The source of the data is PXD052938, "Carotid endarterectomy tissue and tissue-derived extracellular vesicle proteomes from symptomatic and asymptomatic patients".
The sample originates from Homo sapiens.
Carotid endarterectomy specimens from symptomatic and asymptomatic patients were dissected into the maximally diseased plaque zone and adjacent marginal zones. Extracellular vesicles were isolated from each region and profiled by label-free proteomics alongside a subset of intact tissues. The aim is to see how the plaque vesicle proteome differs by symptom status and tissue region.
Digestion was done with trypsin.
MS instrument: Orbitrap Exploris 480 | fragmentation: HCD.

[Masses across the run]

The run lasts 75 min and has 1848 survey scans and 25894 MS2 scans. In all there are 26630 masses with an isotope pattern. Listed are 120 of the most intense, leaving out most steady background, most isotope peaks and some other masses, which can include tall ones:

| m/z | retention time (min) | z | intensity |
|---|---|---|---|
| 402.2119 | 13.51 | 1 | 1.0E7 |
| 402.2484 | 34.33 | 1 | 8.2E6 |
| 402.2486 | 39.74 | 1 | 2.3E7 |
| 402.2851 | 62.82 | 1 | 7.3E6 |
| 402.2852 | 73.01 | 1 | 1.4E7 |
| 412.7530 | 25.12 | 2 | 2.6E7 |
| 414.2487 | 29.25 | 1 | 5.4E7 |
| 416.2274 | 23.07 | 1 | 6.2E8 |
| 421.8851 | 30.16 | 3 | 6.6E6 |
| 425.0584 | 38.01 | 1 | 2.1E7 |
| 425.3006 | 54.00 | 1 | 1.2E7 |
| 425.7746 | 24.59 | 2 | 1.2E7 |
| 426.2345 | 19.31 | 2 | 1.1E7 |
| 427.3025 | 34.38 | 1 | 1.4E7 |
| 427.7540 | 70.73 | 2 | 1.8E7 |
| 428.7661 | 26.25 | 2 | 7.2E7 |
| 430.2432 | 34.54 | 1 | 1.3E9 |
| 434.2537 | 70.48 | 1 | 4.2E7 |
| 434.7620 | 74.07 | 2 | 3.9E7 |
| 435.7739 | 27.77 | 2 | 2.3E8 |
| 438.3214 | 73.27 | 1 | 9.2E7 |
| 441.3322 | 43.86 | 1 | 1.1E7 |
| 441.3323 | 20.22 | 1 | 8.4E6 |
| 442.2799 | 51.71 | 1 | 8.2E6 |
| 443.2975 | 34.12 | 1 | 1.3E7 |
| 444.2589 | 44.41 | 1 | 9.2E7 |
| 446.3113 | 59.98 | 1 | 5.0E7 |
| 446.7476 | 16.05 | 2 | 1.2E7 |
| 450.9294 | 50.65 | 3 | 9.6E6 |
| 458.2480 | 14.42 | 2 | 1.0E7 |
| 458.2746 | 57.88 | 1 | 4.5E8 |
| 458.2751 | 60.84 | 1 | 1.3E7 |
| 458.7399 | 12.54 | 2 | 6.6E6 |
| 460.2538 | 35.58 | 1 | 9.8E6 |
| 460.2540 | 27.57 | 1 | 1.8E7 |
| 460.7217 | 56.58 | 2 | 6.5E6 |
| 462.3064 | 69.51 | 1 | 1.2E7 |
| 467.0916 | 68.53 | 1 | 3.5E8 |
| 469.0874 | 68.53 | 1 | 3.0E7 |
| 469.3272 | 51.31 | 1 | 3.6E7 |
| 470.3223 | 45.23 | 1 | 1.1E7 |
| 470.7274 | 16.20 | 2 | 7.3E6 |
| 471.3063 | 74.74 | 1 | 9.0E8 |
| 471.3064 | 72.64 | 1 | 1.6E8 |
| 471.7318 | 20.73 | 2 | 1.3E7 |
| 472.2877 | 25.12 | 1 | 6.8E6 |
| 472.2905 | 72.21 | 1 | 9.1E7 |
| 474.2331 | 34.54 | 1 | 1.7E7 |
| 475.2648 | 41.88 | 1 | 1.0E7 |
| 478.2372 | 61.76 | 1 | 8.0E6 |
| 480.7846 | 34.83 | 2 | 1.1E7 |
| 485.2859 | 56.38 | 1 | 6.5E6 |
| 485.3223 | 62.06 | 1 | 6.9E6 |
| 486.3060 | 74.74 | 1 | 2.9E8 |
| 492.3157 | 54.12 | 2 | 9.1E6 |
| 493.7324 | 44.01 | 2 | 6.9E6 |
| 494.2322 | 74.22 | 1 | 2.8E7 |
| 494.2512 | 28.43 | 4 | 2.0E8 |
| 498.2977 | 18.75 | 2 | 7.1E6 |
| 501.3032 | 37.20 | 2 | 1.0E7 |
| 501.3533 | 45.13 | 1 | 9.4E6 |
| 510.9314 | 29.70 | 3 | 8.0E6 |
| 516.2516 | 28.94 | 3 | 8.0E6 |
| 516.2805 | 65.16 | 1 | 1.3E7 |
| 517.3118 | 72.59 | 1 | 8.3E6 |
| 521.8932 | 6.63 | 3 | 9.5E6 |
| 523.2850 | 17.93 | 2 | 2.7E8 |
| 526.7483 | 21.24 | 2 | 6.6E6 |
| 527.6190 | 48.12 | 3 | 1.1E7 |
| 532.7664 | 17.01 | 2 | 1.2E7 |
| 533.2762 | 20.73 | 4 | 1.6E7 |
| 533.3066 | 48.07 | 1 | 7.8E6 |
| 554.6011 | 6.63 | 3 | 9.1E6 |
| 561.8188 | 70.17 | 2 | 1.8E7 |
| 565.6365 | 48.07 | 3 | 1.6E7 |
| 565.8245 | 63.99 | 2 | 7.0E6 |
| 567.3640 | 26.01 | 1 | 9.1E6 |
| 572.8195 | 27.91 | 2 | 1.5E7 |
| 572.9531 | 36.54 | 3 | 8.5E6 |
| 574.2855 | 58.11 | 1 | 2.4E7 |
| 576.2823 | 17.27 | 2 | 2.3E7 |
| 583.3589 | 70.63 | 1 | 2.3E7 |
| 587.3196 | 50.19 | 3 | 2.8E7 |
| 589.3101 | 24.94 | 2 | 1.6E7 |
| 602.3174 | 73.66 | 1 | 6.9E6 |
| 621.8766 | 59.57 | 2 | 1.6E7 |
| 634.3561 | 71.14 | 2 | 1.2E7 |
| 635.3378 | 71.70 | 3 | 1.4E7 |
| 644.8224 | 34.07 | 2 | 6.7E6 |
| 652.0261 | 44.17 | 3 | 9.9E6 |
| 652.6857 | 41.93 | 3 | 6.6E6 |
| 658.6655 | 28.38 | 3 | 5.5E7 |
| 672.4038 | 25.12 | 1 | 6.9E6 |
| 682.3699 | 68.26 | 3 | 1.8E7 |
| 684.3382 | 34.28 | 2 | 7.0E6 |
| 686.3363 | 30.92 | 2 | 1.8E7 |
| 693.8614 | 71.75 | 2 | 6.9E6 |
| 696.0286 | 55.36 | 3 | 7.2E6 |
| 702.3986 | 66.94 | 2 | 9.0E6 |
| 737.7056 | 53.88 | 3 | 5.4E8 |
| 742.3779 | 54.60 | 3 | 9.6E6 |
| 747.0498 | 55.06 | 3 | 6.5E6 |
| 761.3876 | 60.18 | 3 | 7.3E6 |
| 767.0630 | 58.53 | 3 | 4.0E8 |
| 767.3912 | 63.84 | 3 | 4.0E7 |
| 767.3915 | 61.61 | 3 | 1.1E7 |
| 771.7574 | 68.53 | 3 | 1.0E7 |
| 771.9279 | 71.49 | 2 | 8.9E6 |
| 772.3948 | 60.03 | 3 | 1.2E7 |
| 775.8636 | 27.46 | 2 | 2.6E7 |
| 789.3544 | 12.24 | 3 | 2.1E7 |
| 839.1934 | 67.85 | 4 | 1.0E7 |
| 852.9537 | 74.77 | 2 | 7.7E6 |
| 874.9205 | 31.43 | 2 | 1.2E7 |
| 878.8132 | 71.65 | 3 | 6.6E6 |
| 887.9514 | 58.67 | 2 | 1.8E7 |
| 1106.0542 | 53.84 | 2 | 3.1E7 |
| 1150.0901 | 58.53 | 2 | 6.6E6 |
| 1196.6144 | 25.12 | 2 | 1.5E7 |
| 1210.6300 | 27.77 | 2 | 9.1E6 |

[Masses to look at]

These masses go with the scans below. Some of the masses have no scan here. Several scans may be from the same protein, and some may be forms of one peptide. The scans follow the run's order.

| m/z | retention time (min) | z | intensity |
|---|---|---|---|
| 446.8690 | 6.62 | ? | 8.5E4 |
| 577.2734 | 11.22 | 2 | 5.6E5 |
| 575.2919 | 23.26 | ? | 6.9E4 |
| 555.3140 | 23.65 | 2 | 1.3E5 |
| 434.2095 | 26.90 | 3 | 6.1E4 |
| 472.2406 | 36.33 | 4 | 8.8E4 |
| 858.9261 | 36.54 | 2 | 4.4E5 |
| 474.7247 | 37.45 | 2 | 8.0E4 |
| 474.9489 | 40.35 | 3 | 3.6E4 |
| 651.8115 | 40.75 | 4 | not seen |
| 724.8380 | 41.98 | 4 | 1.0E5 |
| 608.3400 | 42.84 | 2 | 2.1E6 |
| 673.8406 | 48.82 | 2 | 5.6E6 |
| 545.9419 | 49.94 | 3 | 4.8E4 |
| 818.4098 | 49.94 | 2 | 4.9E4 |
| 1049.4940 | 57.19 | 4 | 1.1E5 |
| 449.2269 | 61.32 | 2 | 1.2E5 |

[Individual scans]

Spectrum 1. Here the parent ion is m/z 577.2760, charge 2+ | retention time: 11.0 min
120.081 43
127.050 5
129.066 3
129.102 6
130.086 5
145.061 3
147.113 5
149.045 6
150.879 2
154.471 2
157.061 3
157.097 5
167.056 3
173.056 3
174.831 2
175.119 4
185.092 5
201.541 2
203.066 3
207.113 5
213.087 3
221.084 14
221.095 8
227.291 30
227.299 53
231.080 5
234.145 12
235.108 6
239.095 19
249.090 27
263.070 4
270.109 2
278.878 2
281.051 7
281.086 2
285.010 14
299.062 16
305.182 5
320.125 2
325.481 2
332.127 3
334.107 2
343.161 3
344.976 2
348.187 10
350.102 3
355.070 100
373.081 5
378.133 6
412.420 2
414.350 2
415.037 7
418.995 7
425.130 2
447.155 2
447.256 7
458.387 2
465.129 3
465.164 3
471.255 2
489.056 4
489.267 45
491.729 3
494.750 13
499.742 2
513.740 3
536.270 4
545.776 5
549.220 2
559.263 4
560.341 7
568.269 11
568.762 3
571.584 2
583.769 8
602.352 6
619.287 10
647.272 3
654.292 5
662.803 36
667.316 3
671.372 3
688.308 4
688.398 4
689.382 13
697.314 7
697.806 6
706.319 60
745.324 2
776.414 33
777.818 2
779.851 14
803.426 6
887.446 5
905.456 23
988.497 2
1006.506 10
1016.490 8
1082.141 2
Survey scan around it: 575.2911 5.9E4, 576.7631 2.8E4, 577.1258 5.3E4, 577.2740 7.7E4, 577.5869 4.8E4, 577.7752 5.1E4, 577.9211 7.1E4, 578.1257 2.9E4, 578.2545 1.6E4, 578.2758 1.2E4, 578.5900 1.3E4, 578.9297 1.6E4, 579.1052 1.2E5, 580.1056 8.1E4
Peptide: M(+15.99)TESSLPSASK
Match confidence: near certain
Next best: none found
Protein: Myosin-11 (MYH11, P35749)
Fragment assignments:
- y1-H2O, 129.10
- y1-NH3, 130.09
- y1, 147.11
- b2-CH4SO, 185.09
- a2, 221.10
- b2-H2O, 231.08
- y2, 234.15
- b2, 249.09
- y3, 305.18
- int. PSAS, 343.16
- b3, 378.13
- b4-H2O, 447.16
- b4, 465.16
- y5-H2O, 471.26
- y5, 489.27
- y10-H2O^2, 494.75
- precursor-H2O^2, 568.27
- precursor-NH3^2, 568.76
- y6, 602.35
- b6-H2O, 647.27
- y7-H2O, 671.37
- y7, 689.38
- y8, 776.41
- y9-H2O, 887.45
- y9, 905.46
- y10-H2O, 988.50
- y10, 1006.51
Probably mixed in: SDM(+15.99)DQIVNSK/2 at m/z 576.76, with b2 203.07, y3 348.19, b3 350.10, y4 447.26, b4 465.13, y5 560.34, y6 688.40, y7 803.43

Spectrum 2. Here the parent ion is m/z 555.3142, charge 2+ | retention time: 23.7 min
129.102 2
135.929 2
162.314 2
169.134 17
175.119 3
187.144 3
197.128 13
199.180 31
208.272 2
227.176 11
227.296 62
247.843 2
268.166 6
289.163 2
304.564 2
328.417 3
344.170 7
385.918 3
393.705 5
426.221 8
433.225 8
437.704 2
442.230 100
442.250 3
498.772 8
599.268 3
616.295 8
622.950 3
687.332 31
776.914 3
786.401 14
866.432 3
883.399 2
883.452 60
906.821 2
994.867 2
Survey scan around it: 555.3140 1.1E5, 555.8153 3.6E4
Peptide: ILPVAW(+3.99)HNR
Match confidence: very likely
Next best: none found
Protein: Lactadherin (MFGE8, Q08431)
Fragment assignments:
- int. PV-CO, 169.13
- y1, 175.12
- int. PV, 197.13
- a2, 199.18
- b2, 227.18
- int. PVA, 268.17
- y2, 289.16
- y5^2, 344.17
- y6^2, 393.71
- y3, 426.22
- y7^2, 442.23
- y8^2, 498.77
- y4-NH3, 599.27
- y4, 616.30
- y5, 687.33
- y6, 786.40
- y7-NH3, 866.43
- y7, 883.45

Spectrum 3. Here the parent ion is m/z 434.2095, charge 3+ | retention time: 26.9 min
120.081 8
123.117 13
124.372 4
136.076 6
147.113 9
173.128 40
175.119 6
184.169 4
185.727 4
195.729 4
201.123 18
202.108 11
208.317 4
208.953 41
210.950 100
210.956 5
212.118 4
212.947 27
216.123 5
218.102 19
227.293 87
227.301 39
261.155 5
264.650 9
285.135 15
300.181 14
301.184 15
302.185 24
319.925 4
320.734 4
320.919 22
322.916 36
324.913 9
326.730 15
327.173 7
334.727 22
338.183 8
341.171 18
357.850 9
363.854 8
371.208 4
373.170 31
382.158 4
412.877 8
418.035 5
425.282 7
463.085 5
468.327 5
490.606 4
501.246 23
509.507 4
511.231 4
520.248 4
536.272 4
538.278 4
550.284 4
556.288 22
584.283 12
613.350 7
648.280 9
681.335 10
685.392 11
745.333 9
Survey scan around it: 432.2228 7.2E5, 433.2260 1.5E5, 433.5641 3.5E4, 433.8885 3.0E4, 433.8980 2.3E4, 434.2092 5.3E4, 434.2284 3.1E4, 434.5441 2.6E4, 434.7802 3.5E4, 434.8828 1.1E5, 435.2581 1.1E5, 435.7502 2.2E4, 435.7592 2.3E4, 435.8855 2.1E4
Peptide: FHSLAPM(+15.99)YYR
Match confidence: near certain
Next best: none found
Protein: Ras-related protein Rab-31 (RAB31, Q13636)
Fragment assignments:
- immonium F, 120.08
- immonium Y, 136.08
- y1, 175.12
- b2, 285.14
- b6^2, 327.17
- y2, 338.18
- y5-CH4SO^2, 341.17
- y5^2, 373.17
- precursor-CH4SO^3, 412.88
- y3, 501.25
- b5-H2O, 538.28
- b5, 556.29
- y4-CH4SO, 584.28
- y4, 648.28
- y5-CH4SO, 681.34
- y5, 745.33

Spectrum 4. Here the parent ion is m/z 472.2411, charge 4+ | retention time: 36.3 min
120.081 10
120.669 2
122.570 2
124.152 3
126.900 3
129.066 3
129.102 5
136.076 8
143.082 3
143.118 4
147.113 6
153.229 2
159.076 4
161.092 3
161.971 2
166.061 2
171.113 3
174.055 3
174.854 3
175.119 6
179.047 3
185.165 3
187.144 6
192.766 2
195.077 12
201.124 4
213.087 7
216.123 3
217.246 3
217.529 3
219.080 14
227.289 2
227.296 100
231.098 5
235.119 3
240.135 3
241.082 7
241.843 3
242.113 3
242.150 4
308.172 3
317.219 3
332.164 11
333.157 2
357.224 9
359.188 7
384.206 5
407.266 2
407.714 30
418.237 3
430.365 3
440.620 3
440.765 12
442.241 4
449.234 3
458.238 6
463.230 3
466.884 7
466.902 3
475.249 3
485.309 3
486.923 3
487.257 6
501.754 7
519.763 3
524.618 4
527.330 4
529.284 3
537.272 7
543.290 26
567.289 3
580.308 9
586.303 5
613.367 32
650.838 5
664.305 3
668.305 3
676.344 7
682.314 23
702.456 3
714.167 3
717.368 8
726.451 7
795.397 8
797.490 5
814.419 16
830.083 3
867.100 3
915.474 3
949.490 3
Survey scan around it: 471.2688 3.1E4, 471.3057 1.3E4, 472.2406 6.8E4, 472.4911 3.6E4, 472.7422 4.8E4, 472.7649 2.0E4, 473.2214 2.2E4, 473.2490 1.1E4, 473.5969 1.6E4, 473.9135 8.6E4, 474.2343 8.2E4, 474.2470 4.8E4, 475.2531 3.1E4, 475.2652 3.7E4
Peptide: EQ(+0.98)GLRDIASTPHELYR
Match confidence: very likely
Next best: none found
Protein: Collagen alpha-2(VI) chain (COL6A2, P12110)
Fragment assignments:
- immonium Y, 136.08
- y1, 175.12
- a2, 231.10
- b2-H2O, 241.08
- y5^2, 359.19
- y6^2, 407.71
- int. GLRD, 442.24
- y7-H2O^2, 449.23
- y7^2, 458.24
- y8^2, 501.75
- y9^2, 537.27
- y14^3, 543.29
- b5-H2O, 567.29
- y4, 580.31
- y15^3, 586.30
- b6-H2O, 682.31
- y5, 717.37
- b7-H2O, 795.40
- y6, 814.42
- y7, 915.47

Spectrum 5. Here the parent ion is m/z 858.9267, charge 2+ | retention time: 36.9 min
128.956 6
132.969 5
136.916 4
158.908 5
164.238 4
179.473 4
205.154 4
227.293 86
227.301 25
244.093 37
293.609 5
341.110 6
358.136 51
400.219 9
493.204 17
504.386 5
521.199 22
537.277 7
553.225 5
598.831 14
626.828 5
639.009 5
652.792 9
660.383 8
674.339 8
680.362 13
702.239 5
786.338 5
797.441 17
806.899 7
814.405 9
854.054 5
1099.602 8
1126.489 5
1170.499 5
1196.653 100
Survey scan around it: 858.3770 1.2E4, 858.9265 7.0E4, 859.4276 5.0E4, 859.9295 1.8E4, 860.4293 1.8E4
Peptide: DQNYPGAIAIHHPNVA
Match confidence: near certain
Next best: none found
Protein: Protease 1 (P15636, Achromobacter lyticus), a common contaminant
Fragment assignments:
- b2, 244.09
- b3-NH3, 341.11
- b3, 358.14
- y4, 400.22
- a4, 493.20
- b4, 521.20
- y5, 537.28
- y12^2, 598.83
- y6, 674.34
- y13^2, 680.36
- b15^2, 814.41
- y11, 1099.60
- y12, 1196.65

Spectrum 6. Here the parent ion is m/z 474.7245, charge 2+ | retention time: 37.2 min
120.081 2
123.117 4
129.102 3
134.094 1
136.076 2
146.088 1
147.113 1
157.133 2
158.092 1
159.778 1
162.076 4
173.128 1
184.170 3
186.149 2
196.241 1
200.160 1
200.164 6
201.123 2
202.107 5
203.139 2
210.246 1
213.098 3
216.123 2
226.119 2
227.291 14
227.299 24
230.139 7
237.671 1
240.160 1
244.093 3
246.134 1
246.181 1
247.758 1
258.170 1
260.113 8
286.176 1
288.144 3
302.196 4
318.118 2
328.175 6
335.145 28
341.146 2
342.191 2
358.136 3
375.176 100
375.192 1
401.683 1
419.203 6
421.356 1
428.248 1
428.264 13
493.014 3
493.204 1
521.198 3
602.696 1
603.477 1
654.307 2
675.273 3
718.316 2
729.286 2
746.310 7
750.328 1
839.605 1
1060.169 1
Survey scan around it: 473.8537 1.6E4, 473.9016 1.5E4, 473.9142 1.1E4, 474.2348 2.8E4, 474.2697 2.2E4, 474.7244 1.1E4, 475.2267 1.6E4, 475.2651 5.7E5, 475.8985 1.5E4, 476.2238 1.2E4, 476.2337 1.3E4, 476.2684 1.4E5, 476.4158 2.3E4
Relative to scan 5, the neutral mass is about 768.40 Da lighter. Shared peaks include that scan's b2, b3 and b4. Moved by the same mass: scan 5's y12 to 428.25 (y5 here).
Peptide: DQNYPGAIA
Match confidence: toss-up
Next best: none found
Protein: Protease 1 (P15636, Achromobacter lyticus), a common contaminant, if the peptide is right
Fragment assignments:
- immonium Y, 136.08
- y2, 203.14
- b2, 244.09
- b3, 358.14
- y5, 428.25
- a4, 493.20
- b4, 521.20
- b6, 675.27
- a7, 718.32
- b7-NH3, 729.29
- b7, 746.31

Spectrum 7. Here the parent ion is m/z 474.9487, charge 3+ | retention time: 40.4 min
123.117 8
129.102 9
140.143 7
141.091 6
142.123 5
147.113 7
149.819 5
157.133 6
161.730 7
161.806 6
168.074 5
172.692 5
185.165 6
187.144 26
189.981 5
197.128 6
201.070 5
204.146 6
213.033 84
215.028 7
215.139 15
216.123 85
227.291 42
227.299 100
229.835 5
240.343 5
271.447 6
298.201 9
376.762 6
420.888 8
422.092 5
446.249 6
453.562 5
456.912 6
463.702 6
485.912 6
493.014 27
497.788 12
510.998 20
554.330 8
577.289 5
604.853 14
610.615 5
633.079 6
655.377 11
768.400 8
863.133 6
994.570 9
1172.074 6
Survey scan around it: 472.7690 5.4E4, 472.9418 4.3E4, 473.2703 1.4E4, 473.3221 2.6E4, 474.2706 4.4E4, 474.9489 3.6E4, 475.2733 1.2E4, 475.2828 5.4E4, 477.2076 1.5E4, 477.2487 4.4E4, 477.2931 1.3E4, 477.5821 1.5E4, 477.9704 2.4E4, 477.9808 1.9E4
Peptide: LTTLLLQHN(+0.98)QIK
Match confidence: toss-up
Next best: LTTLLLQ(+0.98)HNQIK [long shot]; LTTLLLQHNQ(+0.98)IK [long shot]
Same sequence; the site is what is uncertain.
Protein: Leucine-rich repeat-containing protein 17 (LRRC17, Q8N6Y2)
Fragment assignments, assuming the first:
- y1-H2O, 129.10
- y1, 147.11
- a2, 187.14
- b2-H2O, 197.13
- b2, 215.14
- y8^2, 497.79
- y9^2, 554.33
- y10^2, 604.85
- y11^2, 655.38
- y6, 768.40
- y8, 994.57

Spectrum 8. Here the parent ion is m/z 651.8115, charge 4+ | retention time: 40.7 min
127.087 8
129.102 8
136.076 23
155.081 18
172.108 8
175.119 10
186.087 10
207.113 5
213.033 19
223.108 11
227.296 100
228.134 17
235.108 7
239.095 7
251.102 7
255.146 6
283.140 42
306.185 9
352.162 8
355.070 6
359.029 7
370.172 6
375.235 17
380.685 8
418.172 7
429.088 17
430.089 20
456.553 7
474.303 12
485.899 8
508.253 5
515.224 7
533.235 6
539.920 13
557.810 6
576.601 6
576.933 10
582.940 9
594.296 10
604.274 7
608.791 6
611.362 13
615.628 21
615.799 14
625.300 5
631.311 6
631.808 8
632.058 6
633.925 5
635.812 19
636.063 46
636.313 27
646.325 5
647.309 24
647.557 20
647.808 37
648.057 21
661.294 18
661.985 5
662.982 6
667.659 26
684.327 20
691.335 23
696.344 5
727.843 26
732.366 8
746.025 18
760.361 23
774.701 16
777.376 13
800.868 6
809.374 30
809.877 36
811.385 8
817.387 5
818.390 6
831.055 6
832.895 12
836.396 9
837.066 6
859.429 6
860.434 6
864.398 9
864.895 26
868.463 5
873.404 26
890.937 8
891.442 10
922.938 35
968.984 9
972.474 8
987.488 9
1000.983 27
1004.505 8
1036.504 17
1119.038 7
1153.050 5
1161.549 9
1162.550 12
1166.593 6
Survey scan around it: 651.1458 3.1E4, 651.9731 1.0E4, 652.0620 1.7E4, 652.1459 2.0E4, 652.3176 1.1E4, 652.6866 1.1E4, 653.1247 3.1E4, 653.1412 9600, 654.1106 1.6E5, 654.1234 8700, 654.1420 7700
Peptide: PGQSYAGVVQYSHSQM(+15.99)QEHVSLR
Match confidence: near certain
Next best: none found
Protein: Collagen alpha-1(VI) chain (COL6A1, P12109)
Fragment assignments:
- a2, 127.09
- immonium Y, 136.08
- b2, 155.08
- y1, 175.12
- int. GQ, 186.09
- int. YA-CO, 207.11
- int. SY-CO, 223.11
- int. VQ, 228.13
- int. YA, 235.11
- int. SY, 251.10
- a3, 255.15
- b3, 283.14
- y5^2, 306.19
- b4-H2O, 352.16
- b4, 370.17
- y3, 375.24
- y11^3, 456.55
- y4, 474.30
- y8^2, 508.25
- b5-H2O, 515.22
- b5, 533.24
- y13^3, 539.92
- b6, 604.27
- y5, 611.36
- y15^3, 615.63
- y10^2, 615.80
- precursor-CH4SO^4, 635.81
- precursor-CH4SO^4 13C, 636.06
- precursor-CH4SO^4 13C2, 636.31
- precursor-H2O^4, 647.31
- precursor-NH3^4, 647.56
- precursor-NH3^4 13C, 647.81
- precursor-NH3^4 13C2, 648.06
- b7, 661.29
- y17^3, 667.66
- y11^2, 684.33
- y18^3, 691.34
- y12^2, 727.84
- a8, 732.37
- b8, 760.36
- y20^3, 774.70
- y13-CH4SO^2, 777.38
- y13-NH3^2, 800.87
- y13^2, 809.37
- y13^2 13C, 809.88
- y21^3, 817.39
- y22^3, 836.40
- b9, 859.43
- b9 13C, 860.43
- y14-H2O^2, 864.40
- y14-NH3^2, 864.90
- y7, 868.46
- y14^2, 873.40
- y15-CH4SO^2, 890.94
- y15-CH4SO^2 13C, 891.44
- y15^2, 922.94
- y17-CH4SO^2, 968.98
- y16^2, 972.47
- b10, 987.49
- y17^2, 1000.98
- y18-CH4SO^2, 1004.51
- y18^2, 1036.50
- y20^2, 1161.55
- y10-CH4SO, 1166.59

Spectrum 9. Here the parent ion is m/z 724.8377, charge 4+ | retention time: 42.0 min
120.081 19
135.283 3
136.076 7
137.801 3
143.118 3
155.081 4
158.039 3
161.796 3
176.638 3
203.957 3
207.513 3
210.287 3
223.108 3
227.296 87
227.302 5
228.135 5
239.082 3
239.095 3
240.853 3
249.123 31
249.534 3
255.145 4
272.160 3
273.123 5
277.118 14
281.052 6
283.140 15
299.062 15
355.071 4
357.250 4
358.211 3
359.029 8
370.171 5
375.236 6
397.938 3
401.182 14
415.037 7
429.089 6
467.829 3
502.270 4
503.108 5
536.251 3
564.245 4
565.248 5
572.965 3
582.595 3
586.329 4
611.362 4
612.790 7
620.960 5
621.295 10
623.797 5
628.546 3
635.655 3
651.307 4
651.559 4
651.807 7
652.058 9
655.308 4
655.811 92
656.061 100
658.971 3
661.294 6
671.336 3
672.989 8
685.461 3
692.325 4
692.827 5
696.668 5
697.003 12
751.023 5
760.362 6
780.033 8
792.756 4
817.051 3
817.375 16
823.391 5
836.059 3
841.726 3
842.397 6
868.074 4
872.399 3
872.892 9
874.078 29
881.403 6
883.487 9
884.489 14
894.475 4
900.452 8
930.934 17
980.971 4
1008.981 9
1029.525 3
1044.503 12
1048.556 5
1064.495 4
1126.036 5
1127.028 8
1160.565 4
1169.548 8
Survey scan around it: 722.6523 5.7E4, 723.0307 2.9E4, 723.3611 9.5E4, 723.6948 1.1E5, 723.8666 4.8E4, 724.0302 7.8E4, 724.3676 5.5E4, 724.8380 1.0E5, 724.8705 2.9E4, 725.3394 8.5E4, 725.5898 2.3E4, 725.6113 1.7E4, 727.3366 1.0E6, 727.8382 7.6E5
Peptide: FEPGQSYAGVVQYSHSQM(+31.99)QEHVSLR
Match confidence: likely
Next best: none found
Protein: Collagen alpha-1(VI) chain (COL6A1, P12109), if the peptide is right
Fragment assignments:
- immonium F, 120.08
- immonium Y, 136.08
- int. AGV, 228.14
- a2, 249.12
- b2, 277.12
- int. PGQ, 283.14
- y3-NH3, 358.21
- int. PGQS, 370.17
- y3, 375.24
- y5, 611.36
- y15^3, 620.96
- y15^3 13C, 621.30
- y10^2, 623.80
- y23^4, 655.81
- y23^4 13C, 656.06
- y17^3, 672.99
- y11^2, 692.33
- y11^2 13C, 692.83
- y18^3, 696.67
- y18^3 13C, 697.00
- y19^3, 751.02
- y20^3, 780.03
- y13^2, 817.38
- y22^3, 841.73
- y14-H2O^2, 872.40
- y14-NH3^2, 872.89
- y23^3, 874.08
- y14^2, 881.40
- y15^2, 930.93
- y17^2, 1008.98
- y18^2, 1044.50
- y19^2, 1126.04
- y20^2, 1169.55

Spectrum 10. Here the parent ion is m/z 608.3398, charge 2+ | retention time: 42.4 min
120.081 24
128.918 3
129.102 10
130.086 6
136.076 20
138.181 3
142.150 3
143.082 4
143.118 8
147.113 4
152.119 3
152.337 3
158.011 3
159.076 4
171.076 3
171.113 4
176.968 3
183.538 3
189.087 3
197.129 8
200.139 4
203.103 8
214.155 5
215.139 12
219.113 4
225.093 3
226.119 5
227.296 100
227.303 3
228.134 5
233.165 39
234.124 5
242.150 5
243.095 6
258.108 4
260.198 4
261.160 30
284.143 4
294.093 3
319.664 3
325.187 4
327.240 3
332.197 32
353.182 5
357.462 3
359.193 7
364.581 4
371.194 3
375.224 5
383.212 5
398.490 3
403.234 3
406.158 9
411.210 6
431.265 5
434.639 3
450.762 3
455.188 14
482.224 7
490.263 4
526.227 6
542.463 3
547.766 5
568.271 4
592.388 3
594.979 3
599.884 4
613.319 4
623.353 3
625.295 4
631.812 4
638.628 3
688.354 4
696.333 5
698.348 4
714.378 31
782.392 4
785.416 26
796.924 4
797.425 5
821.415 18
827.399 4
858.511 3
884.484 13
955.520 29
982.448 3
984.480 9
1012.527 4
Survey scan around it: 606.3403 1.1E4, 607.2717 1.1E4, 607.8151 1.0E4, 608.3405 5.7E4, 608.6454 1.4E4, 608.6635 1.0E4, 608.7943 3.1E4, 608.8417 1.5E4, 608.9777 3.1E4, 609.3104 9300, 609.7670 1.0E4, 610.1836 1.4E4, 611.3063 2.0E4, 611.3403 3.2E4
Peptide: LFAVAPNQN(+0.98)LK
Match confidence: very likely
Next best: LFAVAPN(+0.98)QNLK [long shot]
Same sequence; the site is what is uncertain.
Protein: Collagen alpha-2(VI) chain (COL6A2, P12110)
Fragment assignments, assuming the first:
- immonium F, 120.08
- y1-H2O, 129.10
- y1-NH3, 130.09
- y1, 147.11
- a2, 233.17
- int. AVA, 242.15
- y2, 260.20
- b2, 261.16
- b3, 332.20
- y3, 375.22
- b4, 431.27
- int. PNQN(+0.98), 455.19
- int. PNQN(+0.98)L, 568.27
- y6, 714.38
- y7, 785.42
- y8, 884.48
- y9, 955.52

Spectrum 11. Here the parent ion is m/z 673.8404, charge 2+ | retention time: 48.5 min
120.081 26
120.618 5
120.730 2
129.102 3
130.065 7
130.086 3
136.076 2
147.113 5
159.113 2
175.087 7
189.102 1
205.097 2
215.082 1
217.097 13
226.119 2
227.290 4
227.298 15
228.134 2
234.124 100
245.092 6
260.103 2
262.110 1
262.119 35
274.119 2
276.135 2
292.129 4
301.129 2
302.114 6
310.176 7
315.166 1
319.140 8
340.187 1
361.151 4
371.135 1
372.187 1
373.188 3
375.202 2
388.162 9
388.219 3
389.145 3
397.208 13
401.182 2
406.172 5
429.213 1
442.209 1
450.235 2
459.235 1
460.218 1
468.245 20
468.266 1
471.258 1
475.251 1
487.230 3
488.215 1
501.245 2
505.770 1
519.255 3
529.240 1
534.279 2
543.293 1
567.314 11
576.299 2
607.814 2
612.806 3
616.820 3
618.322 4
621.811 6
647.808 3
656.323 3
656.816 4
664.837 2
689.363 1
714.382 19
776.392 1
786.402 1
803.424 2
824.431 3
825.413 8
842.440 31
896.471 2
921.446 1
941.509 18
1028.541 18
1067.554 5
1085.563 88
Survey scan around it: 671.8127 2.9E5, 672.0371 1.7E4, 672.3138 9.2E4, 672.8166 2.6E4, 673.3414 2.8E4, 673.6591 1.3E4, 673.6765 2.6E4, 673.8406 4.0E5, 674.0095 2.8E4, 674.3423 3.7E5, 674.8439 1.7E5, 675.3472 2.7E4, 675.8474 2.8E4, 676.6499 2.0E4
Peptide: NFGSVQFVASYK
Match confidence: near certain
Next best: none found
Protein: Lactadherin (MFGE8, Q08431)
Fragment assignments:
- immonium F, 120.08
- y1-H2O, 129.10
- y1-NH3, 130.09
- immonium Y, 136.08
- y1, 147.11
- int. FG, 205.10
- int. VQ, 228.13
- a2, 234.12
- b2-NH3, 245.09
- b2, 262.12
- int. FGS-H2O, 274.12
- int. QF, 276.14
- int. FGS, 292.13
- b3-H2O, 301.13
- b3-NH3, 302.11
- y2, 310.18
- int. SVQ, 315.17
- b3, 319.14
- int. GSVQ, 372.19
- int. VQF, 375.20
- b4-H2O, 388.16
- b4-NH3, 389.15
- y3, 397.21
- b4, 406.17
- y4-H2O, 450.24
- y4, 468.25
- y8^2, 471.26
- b5-H2O, 487.23
- b5-NH3, 488.22
- y9-H2O^2, 505.77
- y10-H2O^2, 534.28
- y5, 567.31
- y11-H2O^2, 607.81
- y11^2, 616.82
- precursor-H2O^2, 664.84
- y6, 714.38
- y7-H2O, 824.43
- y7-NH3, 825.41
- y7, 842.44
- y8, 941.51
- y9, 1028.54
- y10-H2O, 1067.55
- y10, 1085.56

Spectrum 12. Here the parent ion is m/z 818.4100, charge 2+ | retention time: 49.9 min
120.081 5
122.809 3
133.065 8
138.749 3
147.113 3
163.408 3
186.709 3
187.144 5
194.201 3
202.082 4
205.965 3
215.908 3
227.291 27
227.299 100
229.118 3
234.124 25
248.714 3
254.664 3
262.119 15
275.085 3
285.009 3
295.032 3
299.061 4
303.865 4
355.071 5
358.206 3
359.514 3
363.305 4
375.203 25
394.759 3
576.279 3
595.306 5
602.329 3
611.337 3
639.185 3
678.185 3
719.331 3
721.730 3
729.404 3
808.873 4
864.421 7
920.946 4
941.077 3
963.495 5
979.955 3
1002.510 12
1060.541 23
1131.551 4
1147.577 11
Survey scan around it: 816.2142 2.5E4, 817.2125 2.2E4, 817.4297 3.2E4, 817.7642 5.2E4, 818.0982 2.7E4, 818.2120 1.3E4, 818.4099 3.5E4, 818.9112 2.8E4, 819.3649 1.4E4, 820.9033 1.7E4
Peptide: NFINSPVAQADW(+3.99)AAK
Match confidence: likely
Next best: none found
Protein: Myosin-11 (MYH11, P35749), if the peptide is right
Fragment assignments:
- immonium F, 120.08
- y1, 147.11
- a2, 234.12
- b2, 262.12
- b3, 375.20
- b5, 576.28
- y8, 864.42
- y9, 963.50
- y10, 1060.54
- y11, 1147.58

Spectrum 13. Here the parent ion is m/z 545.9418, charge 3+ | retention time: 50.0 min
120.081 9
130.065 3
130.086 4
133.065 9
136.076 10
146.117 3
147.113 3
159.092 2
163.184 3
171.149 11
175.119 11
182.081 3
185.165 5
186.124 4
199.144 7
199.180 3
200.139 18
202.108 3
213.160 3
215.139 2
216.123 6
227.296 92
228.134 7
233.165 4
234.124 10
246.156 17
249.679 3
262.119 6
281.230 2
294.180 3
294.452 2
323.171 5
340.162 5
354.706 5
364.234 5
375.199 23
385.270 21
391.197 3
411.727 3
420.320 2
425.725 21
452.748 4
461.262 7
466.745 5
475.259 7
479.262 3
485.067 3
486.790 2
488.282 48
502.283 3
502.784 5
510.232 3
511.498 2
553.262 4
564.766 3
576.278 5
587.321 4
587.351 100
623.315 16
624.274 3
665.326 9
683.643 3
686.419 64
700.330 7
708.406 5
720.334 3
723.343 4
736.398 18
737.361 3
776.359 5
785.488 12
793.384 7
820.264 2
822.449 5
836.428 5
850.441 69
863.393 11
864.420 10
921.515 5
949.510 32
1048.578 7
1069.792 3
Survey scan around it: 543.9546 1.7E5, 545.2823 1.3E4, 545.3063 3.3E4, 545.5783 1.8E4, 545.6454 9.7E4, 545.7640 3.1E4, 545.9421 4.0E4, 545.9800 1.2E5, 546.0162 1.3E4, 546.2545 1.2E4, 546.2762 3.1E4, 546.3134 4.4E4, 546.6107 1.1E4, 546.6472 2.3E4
Peptide: NFINSPVAQADW(+3.99)AAK
Match confidence: long shot
Next best: none found
Protein: Myosin-11 (MYH11, P35749), if the peptide is right
Fragment assignments:
- immonium F, 120.08
- y1-NH3, 130.09
- y1, 147.11
- immonium W, 159.09
- y2-H2O, 200.14
- a2, 234.12
- b2, 262.12
- b3, 375.20
- y4, 479.26
- b5, 576.28
- y6, 665.33
- y7-NH3, 776.36
- y7, 793.38
- y8, 864.42

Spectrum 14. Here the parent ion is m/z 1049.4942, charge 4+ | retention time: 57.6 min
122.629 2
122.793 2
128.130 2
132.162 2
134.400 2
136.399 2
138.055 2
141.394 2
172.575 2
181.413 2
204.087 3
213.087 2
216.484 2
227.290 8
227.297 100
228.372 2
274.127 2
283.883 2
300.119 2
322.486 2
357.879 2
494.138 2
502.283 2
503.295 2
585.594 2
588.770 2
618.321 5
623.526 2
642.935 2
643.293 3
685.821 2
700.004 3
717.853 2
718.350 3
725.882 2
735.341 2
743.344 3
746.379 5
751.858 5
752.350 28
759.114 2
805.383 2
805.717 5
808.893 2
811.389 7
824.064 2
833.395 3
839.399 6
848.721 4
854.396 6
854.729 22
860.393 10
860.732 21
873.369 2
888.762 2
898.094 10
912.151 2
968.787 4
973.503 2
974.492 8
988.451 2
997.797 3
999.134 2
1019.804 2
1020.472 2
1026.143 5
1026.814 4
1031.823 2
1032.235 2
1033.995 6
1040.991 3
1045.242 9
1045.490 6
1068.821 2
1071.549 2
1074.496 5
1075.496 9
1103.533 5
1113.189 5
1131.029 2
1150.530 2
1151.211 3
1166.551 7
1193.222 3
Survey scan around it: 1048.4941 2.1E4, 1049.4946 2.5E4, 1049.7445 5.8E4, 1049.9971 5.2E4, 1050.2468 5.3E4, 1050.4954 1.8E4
Peptide: EQGLRDIASTPHELYRN(+0.98)DYATM(+15.99)LPDSTEIDQDTINR
Match confidence: likely
Next best: EQGLRDIASTPHELYRNDYATM(+15.99)LPDSTEIDQDTINR with an M+1 precursor [long shot]
The extra dalton could be deamidation or an isotope peak.
Protein: Collagen alpha-2(VI) chain (COL6A2, P12110), if the peptide is right
Fragment assignments, assuming the first:
- int. PDS, 300.12
- y4, 503.30
- y5, 618.32
- int. PDSTEI, 643.29
- b13^2, 717.85
- b13^2 13C, 718.35
- y13-H2O^2, 743.34
- y6, 746.38
- y13^2, 752.35
- y14^2, 808.89
- b21^3, 811.39
- b22^3, 860.39
- b22^3 13C, 860.73
- b23^3, 898.09
- b25^3, 968.79
- y8, 974.49
- b26^3, 997.80
- precursor-NH3^4, 1045.24
- precursor-NH3^4 13C, 1045.49
- b10, 1071.55
- b28^3, 1074.50
- y9, 1103.53
- b30^3, 1150.53
- b31^3, 1193.22

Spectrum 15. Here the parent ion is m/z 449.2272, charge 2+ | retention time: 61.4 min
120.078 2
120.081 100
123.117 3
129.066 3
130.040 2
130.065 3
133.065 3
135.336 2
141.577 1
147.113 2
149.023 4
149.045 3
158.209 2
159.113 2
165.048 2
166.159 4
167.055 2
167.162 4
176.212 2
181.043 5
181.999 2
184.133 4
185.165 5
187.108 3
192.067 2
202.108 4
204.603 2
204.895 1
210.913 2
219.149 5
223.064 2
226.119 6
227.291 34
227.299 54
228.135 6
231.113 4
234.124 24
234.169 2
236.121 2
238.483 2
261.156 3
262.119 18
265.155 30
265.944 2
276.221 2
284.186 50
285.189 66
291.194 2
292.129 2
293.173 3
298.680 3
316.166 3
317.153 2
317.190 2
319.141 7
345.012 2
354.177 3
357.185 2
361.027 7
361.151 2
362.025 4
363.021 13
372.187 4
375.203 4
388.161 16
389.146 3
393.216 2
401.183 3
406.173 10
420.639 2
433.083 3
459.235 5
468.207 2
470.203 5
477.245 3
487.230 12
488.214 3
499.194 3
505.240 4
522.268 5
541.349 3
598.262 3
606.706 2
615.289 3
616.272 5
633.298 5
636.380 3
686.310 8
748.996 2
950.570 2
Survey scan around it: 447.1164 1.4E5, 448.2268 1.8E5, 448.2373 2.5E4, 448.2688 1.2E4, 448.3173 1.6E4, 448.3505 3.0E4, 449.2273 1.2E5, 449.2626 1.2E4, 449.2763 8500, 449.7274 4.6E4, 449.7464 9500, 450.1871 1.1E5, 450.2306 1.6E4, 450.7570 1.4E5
Relative to scan 11, the neutral mass is about 449.23 Da lighter. Shared peaks include that scan's b2, b3 and b4. Moved by the same mass: that scan's y6 to 265.16 (y2 here), y7 to 393.22 (y3 here).
Peptide: NFGSVQFV
Match confidence: near certain
Next best: none found
Protein: Lactadherin (MFGE8, Q08431)
Fragment assignments:
- immonium F, 120.08
- a2, 234.12
- b2, 262.12
- y2, 265.16
- int. FGS, 292.13
- b3, 319.14
- int. GSVQ, 372.19
- y3-H2O, 375.20
- b4-H2O, 388.16
- b4-NH3, 389.15
- y3, 393.22
- b4, 406.17
- a5, 477.25
- b5-H2O, 487.23
- b5-NH3, 488.21
- b5, 505.24
- b6-H2O, 615.29
- b6-NH3, 616.27
- b6, 633.30

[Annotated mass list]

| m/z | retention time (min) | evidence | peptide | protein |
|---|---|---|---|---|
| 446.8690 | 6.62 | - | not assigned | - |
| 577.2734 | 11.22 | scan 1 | M(+15.99)TESSLPSASK | MYH11 |
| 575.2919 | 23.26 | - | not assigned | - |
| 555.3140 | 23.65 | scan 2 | ILPVAW(+3.99)HNR | MFGE8 |
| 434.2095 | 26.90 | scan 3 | FHSLAPM(+15.99)YYR | RAB31 |
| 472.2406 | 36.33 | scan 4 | EQ(+0.98)GLRDIASTPHELYR | COL6A2 |
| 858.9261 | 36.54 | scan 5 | DQNYPGAIAIHHPNVA | Protease 1 (P15636) of Achromobacter lyticus, a contaminant |
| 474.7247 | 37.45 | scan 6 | DQNYPGAIA (uncertain) | Protease 1 (P15636) of Achromobacter lyticus, a contaminant, if the peptide is right |
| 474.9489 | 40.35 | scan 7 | LTTLLLQHN(+0.98)QIK (site uncertain) | LRRC17 |
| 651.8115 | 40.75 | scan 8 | PGQSYAGVVQYSHSQM(+15.99)QEHVSLR | COL6A1 |
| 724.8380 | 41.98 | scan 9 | FEPGQSYAGVVQYSHSQM(+31.99)QEHVSLR (uncertain) | COL6A1, if the peptide is right |
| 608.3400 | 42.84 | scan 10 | LFAVAPNQN(+0.98)LK (site uncertain) | COL6A2 |
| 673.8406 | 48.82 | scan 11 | NFGSVQFVASYK | MFGE8 |
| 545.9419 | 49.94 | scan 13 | NFINSPVAQADW(+3.99)AAK (only a guess) | MYH11, if the peptide is right |
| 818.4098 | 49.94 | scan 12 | NFINSPVAQADW(+3.99)AAK (uncertain) | MYH11, if the peptide is right |
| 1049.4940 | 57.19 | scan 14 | EQGLRDIASTPHELYRN(+0.98)DYATM(+15.99)LPDSTEIDQDTINR (uncertain) | COL6A2, if the peptide is right |
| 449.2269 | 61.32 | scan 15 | NFGSVQFV | MFGE8 |

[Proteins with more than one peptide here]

- Scans 2, 11 and 15: 3 peptides of Lactadherin (MFGE8, Q08431). These scans cover residues 309-320 and 369-377 of its 387 residues.
- Scans 4 and 10: 2 peptides of Collagen alpha-2(VI) chain (COL6A2, P12110). These scans cover residues 187-213 of its 1019 residues. Scan 14 may belong here too.